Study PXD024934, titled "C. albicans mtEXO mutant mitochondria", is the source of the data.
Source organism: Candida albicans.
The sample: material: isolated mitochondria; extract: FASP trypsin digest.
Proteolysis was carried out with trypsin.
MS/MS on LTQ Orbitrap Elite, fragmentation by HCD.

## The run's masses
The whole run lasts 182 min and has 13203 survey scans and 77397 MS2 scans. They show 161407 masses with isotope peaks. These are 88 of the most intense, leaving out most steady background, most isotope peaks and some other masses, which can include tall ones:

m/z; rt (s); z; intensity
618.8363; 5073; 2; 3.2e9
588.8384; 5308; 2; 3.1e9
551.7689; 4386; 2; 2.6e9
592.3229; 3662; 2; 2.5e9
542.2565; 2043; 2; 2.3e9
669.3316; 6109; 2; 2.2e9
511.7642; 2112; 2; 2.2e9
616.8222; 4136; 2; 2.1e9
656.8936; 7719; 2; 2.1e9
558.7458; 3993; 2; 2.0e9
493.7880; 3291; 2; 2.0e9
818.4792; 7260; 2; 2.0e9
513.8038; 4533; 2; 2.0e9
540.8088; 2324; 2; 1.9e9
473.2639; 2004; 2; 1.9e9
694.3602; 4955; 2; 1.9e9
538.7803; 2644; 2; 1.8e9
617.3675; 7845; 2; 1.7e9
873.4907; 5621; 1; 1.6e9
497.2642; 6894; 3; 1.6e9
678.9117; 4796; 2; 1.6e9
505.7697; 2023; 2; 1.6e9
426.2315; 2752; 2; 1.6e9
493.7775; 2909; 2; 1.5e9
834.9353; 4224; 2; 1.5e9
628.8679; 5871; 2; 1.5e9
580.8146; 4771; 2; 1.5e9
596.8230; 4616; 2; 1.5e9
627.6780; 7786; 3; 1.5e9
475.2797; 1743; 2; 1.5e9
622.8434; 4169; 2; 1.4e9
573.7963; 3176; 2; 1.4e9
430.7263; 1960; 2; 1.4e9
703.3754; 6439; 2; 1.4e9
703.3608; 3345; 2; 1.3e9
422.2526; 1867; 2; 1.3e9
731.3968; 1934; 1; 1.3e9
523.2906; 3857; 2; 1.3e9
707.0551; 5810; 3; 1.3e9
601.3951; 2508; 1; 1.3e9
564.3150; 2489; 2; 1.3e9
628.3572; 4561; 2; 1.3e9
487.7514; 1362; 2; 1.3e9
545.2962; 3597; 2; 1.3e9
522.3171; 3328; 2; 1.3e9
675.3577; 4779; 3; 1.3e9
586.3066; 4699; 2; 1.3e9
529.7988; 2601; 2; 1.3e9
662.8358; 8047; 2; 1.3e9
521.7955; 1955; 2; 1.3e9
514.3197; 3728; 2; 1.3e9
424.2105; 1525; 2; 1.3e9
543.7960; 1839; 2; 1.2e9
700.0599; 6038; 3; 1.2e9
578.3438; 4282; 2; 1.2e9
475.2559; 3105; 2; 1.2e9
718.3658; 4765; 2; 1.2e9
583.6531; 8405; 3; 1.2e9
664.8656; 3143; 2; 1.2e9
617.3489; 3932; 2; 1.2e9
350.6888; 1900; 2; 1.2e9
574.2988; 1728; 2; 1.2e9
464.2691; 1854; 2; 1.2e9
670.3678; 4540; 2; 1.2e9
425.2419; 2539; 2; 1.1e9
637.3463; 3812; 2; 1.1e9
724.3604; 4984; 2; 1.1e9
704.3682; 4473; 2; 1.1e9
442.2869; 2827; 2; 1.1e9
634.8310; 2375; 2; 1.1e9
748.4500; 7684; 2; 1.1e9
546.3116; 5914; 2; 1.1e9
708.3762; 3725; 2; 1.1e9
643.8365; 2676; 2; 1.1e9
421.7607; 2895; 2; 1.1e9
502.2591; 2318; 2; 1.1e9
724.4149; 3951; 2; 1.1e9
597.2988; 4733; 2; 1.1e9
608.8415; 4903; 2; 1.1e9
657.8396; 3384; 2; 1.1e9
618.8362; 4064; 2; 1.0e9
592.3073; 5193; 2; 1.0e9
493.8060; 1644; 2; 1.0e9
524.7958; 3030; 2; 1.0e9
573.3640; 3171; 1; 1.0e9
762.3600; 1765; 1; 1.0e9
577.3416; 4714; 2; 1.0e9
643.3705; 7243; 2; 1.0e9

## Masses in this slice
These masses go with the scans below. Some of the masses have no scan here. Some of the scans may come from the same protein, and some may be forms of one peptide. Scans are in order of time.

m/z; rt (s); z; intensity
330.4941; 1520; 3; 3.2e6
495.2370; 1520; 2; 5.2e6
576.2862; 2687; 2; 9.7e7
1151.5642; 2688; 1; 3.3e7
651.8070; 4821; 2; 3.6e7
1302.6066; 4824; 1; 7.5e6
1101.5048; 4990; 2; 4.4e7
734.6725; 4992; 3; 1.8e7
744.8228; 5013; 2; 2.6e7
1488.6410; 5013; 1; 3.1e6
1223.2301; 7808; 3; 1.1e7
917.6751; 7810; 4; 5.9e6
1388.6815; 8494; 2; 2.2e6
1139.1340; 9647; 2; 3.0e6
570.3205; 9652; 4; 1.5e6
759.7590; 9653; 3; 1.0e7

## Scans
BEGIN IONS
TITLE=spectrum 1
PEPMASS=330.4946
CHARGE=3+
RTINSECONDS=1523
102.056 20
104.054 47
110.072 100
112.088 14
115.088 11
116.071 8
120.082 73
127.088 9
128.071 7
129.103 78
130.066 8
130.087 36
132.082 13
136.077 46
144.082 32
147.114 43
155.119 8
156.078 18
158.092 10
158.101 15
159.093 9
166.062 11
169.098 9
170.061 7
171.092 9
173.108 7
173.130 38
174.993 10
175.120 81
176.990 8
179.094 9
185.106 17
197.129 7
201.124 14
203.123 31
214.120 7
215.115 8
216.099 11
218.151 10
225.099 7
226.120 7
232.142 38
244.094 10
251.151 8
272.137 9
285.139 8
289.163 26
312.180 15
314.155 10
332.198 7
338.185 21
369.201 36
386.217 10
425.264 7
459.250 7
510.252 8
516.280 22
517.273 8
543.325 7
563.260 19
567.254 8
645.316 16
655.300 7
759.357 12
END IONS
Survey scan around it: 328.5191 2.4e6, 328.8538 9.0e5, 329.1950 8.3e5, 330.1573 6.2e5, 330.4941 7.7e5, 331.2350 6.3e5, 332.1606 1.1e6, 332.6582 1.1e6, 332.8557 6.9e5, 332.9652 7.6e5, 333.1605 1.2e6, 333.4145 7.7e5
Possible peptides:
1. MVNEFHGR [0.98]
Source protein: Pleiotropic ABC efflux transporter of multiple drugs CDR1 (CDR1, Q5ANA3) (or a close relative)
Matched peaks:
imm(E) 102.056
imm(M) 104.054
imm(H) 110.072
imm(R-NH3) 112.088
imm(F) 120.082
y1-NH3 158.092
y1 175.120
y3++ 185.106
a2 203.123
y2-NH3 215.115
y2 232.142
y5-H2O++ 314.155
y3 369.201
y5 645.316
y6 759.357

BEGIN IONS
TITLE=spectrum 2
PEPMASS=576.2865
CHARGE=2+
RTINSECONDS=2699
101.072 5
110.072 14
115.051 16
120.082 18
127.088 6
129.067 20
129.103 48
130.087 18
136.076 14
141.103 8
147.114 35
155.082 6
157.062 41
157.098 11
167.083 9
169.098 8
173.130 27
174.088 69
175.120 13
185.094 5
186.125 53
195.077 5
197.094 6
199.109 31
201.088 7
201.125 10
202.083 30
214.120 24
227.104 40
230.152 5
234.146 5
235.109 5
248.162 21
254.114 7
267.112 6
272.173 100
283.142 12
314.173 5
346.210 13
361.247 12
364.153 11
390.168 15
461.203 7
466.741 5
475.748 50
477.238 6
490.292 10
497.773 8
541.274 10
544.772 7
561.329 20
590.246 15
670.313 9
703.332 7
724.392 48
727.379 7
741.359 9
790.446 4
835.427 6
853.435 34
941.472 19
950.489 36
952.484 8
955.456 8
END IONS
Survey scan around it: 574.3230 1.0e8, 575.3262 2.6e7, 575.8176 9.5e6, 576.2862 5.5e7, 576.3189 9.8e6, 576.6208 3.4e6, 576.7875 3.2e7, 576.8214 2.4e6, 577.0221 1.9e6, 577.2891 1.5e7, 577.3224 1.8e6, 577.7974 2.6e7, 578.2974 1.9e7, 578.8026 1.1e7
Possible peptides:
1. NSPEYAELTK [0.99]
Source protein: Pleiotropic ABC efflux transporter of multiple drugs CDR1 (CDR1, Q5ANA3) (or a close relative)
Matched peaks:
y1-H2O 129.103
y1-NH3 130.087
imm(Y) 136.076
y1 147.114
a2 174.088
b2 202.083
y2-H2O 230.152
y2 248.162
internal-AEL 314.173
y3 361.247
internal-EYA 364.153
internal-PEY 390.168
internal-PEYA 461.203
y8-H2O++ 466.741
y8++ 475.748
internal-YAEL 477.238
y4 490.292
y5 561.329
internal-PEYAE 590.246
internal-PEYAEL 703.332
y6 724.392
y7-H2O 835.427
y7 853.435
y8 950.489

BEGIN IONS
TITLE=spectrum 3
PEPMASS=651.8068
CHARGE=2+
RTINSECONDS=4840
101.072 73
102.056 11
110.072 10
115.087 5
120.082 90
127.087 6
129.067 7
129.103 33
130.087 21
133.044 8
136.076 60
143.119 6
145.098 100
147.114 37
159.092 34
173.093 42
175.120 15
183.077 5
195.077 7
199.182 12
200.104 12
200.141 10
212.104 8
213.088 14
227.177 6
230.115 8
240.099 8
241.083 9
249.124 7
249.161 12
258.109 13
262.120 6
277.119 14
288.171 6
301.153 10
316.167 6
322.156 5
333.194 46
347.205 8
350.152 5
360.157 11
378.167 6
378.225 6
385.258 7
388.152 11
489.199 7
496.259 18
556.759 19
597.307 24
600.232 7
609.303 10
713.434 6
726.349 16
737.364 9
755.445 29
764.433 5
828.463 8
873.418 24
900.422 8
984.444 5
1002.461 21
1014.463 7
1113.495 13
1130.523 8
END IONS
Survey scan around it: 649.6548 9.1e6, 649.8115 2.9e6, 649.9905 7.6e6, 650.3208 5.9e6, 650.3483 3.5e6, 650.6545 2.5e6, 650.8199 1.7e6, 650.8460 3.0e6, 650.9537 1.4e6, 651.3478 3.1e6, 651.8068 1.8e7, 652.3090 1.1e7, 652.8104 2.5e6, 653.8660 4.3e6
Possible peptides:
1. TAQEFETYWK [0.99]
Source protein: Pleiotropic ABC efflux transporter of multiple drugs CDR1 (CDR1, Q5ANA3)
Matched peaks:
imm(Q) 101.072
imm(E) 102.056
imm(F) 120.082
y1-H2O 129.103
y1-NH3 130.087
imm(Y) 136.076
a2 145.098
y1 147.114
imm(W) 159.092
b2 173.093
internal-AQ 200.104
internal-QE-CO 230.115
internal-QE-H2O 240.099
internal-EF-CO 249.124
internal-QE 258.109
internal-EF 277.119
b3 301.153
y2-NH3 316.167
internal-YW-CO 322.156
y2 333.194
internal-YW 350.152
internal-FET-H2O 360.157
internal-FET 378.167
y3 496.259
y8-H2O++ 556.759
y4 597.307
y5 726.349
y6 873.418
y7-H2O 984.444
y7 1002.461
y8-NH3 1113.495
y8 1130.523
Probable co-eluting peptide: AAFNYQFDATR (2+, m/z 652.31): y1 175.120, y3 347.205, y5 609.303, y6 737.364, y7 900.422, y8 1014.463

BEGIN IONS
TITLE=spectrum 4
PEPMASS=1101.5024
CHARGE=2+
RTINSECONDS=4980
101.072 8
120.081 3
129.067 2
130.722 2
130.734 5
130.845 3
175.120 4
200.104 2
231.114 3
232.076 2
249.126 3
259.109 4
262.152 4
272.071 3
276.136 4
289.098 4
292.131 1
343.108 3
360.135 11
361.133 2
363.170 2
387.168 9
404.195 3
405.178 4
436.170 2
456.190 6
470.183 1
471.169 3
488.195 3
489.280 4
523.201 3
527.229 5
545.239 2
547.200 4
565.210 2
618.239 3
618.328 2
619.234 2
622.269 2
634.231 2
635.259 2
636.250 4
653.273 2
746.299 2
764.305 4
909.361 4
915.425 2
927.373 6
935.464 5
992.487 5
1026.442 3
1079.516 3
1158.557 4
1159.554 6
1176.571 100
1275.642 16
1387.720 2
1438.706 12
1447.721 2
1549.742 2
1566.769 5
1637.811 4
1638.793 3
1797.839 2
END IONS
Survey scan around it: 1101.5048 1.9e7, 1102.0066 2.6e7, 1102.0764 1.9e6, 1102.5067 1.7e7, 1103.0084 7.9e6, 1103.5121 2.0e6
Possible peptides:
1. EFQC[+57.0215]AQYVPSGPGYENISR [0.99]
Source protein: Pleiotropic ABC efflux transporter of multiple drugs CDR1 (CDR1, Q5ANA3)
Matched peaks:
imm(Q) 101.072
imm(F) 120.081
y1 175.120
internal-AQ 200.104
internal-C[+57.0215]A 232.076
a2 249.126
b2-H2O 259.109
y2 262.152
internal-FQ 276.136
internal-QC[+57.0215] 289.098
internal-QY 292.131
internal-QC[+57.0215]A 360.135
internal-AQY 363.170
b3-H2O 387.168
b3 405.178
internal-FQC[+57.0215] 436.170
internal-QC[+57.0215]AQ 488.195
y4 489.280
internal-C[+57.0215]AQY 523.201
b4-H2O 547.200
b4 565.210
b5-H2O 618.239
y5 618.328
b5 636.250
b6-H2O 746.299
b6 764.305
b7-H2O 909.361
b7 927.373
y8 935.464
y9 992.487
b8 1026.442
y10 1079.516
y11-H2O 1158.557
y11-NH3 1159.554
y11 1176.571
y12 1275.642
y13 1438.706
y14-NH3 1549.742
y14 1566.769
y15 1637.811
y16 1797.839

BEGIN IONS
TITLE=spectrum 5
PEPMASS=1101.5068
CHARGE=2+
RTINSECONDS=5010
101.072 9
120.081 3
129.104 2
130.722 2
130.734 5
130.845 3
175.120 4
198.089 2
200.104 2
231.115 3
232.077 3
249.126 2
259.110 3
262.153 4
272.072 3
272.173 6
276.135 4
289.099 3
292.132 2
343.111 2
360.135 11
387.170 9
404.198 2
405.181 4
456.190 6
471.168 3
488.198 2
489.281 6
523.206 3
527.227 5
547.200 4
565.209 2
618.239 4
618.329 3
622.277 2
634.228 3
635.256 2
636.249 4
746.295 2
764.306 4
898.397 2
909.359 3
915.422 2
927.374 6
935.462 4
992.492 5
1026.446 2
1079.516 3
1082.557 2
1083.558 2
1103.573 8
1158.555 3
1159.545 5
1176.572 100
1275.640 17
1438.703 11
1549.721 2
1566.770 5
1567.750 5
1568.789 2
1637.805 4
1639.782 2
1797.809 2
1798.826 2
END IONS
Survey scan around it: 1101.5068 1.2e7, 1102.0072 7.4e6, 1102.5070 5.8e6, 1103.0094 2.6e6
The same precursor as scan 4. Shared peaks include scan 4's y9, y10, y11, y12, y13, y14, y15 and y16.
Possible peptides:
1. EFQC[+57.0215]AQYVPSGPGYENISR [0.99]
Source protein: Pleiotropic ABC efflux transporter of multiple drugs CDR1 (CDR1, Q5ANA3)
Matched peaks:
imm(Q) 101.072
imm(F) 120.081
y1 175.120
internal-AQ 200.104
internal-C[+57.0215]A 232.077
a2 249.126
b2-H2O 259.110
y2 262.153
internal-FQ 276.135
internal-QC[+57.0215] 289.099
internal-QY 292.132
internal-QC[+57.0215]A 360.135
b3-H2O 387.170
b3 405.181
internal-QC[+57.0215]AQ 488.198
y4 489.281
b4-H2O 547.200
b4 565.209
b5-H2O 618.239
y5 618.329
b5 636.249
b6-H2O 746.295
b6 764.306
b7-H2O 909.359
b7 927.374
y8 935.462
y9 992.492
b8 1026.446
y10 1079.516
y11-H2O 1158.555
y11-NH3 1159.545
y11 1176.572
y12 1275.640
y13 1438.703
y14-NH3 1549.721
y14 1566.770
y15 1637.805
y16 1797.809
y16 13C 1798.826

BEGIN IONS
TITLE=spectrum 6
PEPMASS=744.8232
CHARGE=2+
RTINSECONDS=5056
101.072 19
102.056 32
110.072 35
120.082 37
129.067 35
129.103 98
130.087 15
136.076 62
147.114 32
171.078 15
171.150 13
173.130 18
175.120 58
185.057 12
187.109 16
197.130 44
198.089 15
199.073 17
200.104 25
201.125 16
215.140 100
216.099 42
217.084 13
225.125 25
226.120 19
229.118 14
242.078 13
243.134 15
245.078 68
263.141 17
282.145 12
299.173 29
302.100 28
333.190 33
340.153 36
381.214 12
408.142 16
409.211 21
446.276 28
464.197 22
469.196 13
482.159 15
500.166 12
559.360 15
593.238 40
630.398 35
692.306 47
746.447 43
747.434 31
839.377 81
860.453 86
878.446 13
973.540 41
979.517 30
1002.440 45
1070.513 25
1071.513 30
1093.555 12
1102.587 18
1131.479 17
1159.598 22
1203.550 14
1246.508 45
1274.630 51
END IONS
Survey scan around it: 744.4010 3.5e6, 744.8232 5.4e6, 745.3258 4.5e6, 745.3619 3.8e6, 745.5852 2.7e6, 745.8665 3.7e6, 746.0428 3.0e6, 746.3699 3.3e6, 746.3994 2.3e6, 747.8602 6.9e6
Possible peptides:
1. EIDEYFVEC[+57.0215]ER [0.99]
Source protein: Pleiotropic ABC efflux transporter of multiple drugs CDR1 (CDR1, Q5ANA3) (or a close relative)
Matched peaks:
a1 102.056
imm(F) 120.082
imm(Y) 136.076
y1 175.120
a2 215.140
b2-H2O 225.125
b2 243.134
b3-H2O 340.153
internal-DEY 408.142
y3 464.197
b4-H2O 469.196
y4 593.238
y5 692.306
y6 839.377
y7 1002.440
y8 1131.479
y9 1246.508

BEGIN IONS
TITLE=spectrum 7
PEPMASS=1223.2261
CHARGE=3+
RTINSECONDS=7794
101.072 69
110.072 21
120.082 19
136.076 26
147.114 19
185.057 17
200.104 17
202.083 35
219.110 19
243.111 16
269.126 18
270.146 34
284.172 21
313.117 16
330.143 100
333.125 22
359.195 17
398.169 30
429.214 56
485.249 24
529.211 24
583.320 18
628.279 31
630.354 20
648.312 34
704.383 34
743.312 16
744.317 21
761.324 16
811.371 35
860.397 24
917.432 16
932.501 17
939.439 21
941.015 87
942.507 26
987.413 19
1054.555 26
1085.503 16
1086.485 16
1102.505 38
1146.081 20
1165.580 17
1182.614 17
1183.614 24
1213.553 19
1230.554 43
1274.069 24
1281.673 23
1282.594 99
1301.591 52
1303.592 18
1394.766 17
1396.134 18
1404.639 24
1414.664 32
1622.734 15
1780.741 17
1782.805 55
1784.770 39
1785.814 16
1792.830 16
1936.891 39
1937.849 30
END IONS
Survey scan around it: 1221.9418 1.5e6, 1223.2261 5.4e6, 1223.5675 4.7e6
Possible peptides:
1. SNQVC[+57.0215]TAVGSVPGNEMVSGTNYLAGAYQYYNSHK with an M+1 precursor [0.55]
2. SNQVC[+57.0215]TAVGSVPGN[+0.9840]EMVSGTNYLAGAYQYYNSHK [0.40]
The 1 Da shift has two readings: isotope or deamidation.
Source protein: Pleiotropic ABC efflux transporter of multiple drugs CDR1 (CDR1, Q5ANA3)
Matched peaks (best match):
imm(Q) 101.072
imm(H) 110.072
imm(Y) 136.076
y1 147.114
b2-NH3 185.057
internal-AGA 200.104
b2 202.083
internal-NQ 243.111
internal-PGN 269.126
y2 284.172
b3-NH3 313.117
b3 330.143
internal-C[+57.0215]TA 333.125
internal-PGNE 398.169
b4 429.214
y4 485.249
internal-PGNEM 529.211
internal-PGNEMV 628.279
y5 648.312
b7-H2O 743.312
b7-H2O 13C 744.317
b7 761.324
y6 811.371
b8 860.397
b9 917.432
y7 939.439
b10-NH3 987.413
b11-H2O 1085.503
b11-NH3 1086.485
y8 1102.505
y10 1230.554
y23-NH3++ 1274.069
y23++ 1282.594
y11 1301.591
y12 1414.664
y15 1792.830
y17 1936.891

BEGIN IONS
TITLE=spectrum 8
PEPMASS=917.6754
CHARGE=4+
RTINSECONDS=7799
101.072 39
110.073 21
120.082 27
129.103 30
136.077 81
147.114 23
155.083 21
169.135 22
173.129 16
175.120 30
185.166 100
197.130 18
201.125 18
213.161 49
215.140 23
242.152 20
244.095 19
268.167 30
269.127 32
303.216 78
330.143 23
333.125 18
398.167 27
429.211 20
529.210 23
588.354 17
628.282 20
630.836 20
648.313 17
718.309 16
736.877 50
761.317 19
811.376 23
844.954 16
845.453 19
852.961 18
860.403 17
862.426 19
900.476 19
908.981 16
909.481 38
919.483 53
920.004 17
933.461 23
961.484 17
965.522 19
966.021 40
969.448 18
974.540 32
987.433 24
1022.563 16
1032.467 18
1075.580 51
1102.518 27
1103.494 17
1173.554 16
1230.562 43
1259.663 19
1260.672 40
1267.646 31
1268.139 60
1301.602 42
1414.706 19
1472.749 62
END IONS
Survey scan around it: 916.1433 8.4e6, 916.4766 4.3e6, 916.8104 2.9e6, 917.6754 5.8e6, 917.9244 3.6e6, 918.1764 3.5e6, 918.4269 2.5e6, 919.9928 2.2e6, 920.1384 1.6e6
Possible peptides:
1. SNQVC[+57.0215]TAVGSVPGNEMVSGTNYLAGAYQYYNSHK with an M+1 precursor [0.60]
2. SNQVC[+57.0215]TAVGSVPGNEMVSGTN[+0.9840]YLAGAYQYYNSHK [0.30]
The 1 Da shift has two readings: isotope or deamidation.
Source protein: Pleiotropic ABC efflux transporter of multiple drugs CDR1 (CDR1, Q5ANA3)
Matched peaks (best match):
imm(Q) 101.072
imm(H) 110.073
y1-H2O 129.103
imm(Y) 136.077
y1 147.114
internal-LAG 242.152
internal-PGN 269.127
b3 330.143
internal-C[+57.0215]TA 333.125
internal-PGNE 398.167
b4 429.211
internal-PGNEM 529.210
internal-PGNEMV 628.282
y5 648.313
b7 761.317
y6 811.376
b8 860.403
y27+++ 969.448
b10-NH3 987.433
y8 1102.518
y9 1173.554
y10 1230.562
y11 1301.602
y12 1414.706

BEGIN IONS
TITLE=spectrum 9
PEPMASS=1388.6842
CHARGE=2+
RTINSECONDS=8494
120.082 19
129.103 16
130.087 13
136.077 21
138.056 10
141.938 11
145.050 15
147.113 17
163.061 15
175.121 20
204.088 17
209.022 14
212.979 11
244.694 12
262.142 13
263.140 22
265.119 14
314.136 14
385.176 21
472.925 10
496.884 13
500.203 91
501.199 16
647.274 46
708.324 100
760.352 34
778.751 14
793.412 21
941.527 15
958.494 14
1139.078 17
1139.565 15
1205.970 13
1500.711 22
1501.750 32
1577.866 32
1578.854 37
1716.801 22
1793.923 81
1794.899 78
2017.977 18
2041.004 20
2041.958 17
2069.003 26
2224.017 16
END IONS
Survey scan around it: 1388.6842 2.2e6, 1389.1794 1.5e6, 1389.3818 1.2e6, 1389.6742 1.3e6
Possible peptides:
1. [-17.0265]-QTTADFLTSLTNPAEREPLPGYEDK [0.90]
Source protein: Pleiotropic ABC efflux transporter of multiple drugs CDR1 (CDR1, Q5ANA3) (or a close relative)
Matched peaks:
imm(F) 120.082
y1-H2O 129.103
y1-NH3 130.087
imm(Y) 136.077
y1 147.113
y2 262.142
b3 314.136
b4 385.176
b5 500.203
b6 647.274
y6 708.324
b7 760.352
y20++ 1139.078
y13 1500.711
b19 2069.003

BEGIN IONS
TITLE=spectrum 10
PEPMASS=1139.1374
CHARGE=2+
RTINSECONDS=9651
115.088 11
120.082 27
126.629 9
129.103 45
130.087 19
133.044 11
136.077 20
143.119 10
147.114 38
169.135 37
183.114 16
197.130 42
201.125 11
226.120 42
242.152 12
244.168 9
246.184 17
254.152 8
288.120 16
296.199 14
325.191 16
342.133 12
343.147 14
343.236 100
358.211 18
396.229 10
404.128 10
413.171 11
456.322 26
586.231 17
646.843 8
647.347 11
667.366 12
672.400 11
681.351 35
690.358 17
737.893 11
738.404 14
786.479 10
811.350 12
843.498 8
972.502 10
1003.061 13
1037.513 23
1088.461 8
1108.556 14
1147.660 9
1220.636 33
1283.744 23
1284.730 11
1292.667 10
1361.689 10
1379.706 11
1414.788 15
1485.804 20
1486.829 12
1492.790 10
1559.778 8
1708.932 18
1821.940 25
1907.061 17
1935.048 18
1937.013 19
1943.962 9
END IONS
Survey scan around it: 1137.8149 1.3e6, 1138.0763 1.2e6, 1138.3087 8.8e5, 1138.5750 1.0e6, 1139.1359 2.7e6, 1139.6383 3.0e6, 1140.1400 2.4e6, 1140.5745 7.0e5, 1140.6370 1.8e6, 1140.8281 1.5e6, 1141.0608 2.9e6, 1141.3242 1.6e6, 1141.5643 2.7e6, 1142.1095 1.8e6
Possible peptides:
1. YALYRPSADALASIISELPVK [0.99]
Source protein: Pleiotropic ABC efflux transporter of multiple drugs CDR1 (CDR1, Q5ANA3) (or a close relative)
Matched peaks:
y1-H2O 129.103
y1-NH3 130.087
imm(Y) 136.077
y1 147.114
y2 246.184
y3 343.236
y4 456.322
b12++ 646.843
b12++ 13C 647.347
b5 667.366
y6 672.400
b13-H2O++ 681.351
b13++ 690.358
b14-H2O++ 737.893
b9 1037.513
b10 1108.556
b12 1292.667
b13-H2O 1361.689
b13 1379.706
b14 1492.790
b17 1821.940
b18 1935.048

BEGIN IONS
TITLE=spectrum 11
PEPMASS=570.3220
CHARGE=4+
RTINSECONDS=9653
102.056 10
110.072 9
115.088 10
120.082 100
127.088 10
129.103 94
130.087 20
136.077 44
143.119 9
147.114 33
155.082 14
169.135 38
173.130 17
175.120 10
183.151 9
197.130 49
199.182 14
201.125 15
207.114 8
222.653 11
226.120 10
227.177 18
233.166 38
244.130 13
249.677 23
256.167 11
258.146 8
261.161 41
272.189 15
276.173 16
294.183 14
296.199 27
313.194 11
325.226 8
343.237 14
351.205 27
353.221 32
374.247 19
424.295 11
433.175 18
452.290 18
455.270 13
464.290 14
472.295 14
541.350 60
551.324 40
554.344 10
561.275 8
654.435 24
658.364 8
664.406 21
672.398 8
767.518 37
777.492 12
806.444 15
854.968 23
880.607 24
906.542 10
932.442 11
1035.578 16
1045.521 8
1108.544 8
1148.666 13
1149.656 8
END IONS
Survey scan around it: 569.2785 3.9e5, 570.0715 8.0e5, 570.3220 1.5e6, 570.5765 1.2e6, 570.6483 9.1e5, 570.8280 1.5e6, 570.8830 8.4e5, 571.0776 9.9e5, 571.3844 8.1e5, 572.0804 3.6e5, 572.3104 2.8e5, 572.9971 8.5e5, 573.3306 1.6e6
Possible peptides:
1. YALYRPSADALASIISELPVK with an M+1 precursor [0.55]
Source protein: Pleiotropic ABC efflux transporter of multiple drugs CDR1 (CDR1, Q5ANA3) (or a close relative), if the peptide is right
Matched peaks:
imm(E) 102.056
y1-H2O 129.103
y1-NH3 130.087
imm(Y) 136.077
y1 147.114
a2 207.114
y3-H2O 325.226
y3 343.237
y6 672.398
b10 1108.544

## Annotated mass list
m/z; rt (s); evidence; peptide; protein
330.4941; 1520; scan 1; MVNEFHGR; CDR1 (or a close relative)
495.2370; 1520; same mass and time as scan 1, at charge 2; MVNEFHGR; CDR1 (or a close relative)
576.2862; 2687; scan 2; NSPEYAELTK; CDR1 (or a close relative)
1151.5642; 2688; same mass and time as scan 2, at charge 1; NSPEYAELTK; CDR1 (or a close relative)
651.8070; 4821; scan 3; TAQEFETYWK; CDR1
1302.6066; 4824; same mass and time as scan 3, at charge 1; TAQEFETYWK; CDR1
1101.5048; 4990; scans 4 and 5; EFQC[+57.0215]AQYVPSGPGYENISR; CDR1
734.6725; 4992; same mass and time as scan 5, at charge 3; EFQC[+57.0215]AQYVPSGPGYENISR; CDR1
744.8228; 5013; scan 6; EIDEYFVEC[+57.0215]ER; CDR1 (or a close relative)
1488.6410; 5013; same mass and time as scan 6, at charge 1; EIDEYFVEC[+57.0215]ER; CDR1 (or a close relative)
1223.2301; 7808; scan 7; SNQVC[+57.0215]TAVGSVPGNEMVSGTNYLAGAYQYYNSHK with an M+1 precursor (uncertain); CDR1
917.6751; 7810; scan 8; SNQVC[+57.0215]TAVGSVPGNEMVSGTNYLAGAYQYYNSHK with an M+1 precursor (uncertain); CDR1
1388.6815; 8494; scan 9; [-17.0265]-QTTADFLTSLTNPAEREPLPGYEDK; CDR1 (or a close relative)
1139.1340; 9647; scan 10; YALYRPSADALASIISELPVK; CDR1 (or a close relative)
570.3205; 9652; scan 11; YALYRPSADALASIISELPVK with an M+1 precursor (uncertain); CDR1 (or a close relative), if the peptide is right
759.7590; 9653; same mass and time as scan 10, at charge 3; YALYRPSADALASIISELPVK; CDR1 (or a close relative)

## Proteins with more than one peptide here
- Scans 1, 2, 3, 4, 5, 6, 7, 8, 9 and 10: 8 peptides of Pleiotropic ABC efflux transporter of multiple drugs CDR1 (CDR1, Q5ANA3). These scans cover residues 406-430, 434-464, 581-601 and 701-761 of its 1501 residues. 5 of the peptides could also come from a close relative. Scan 11 may belong here too.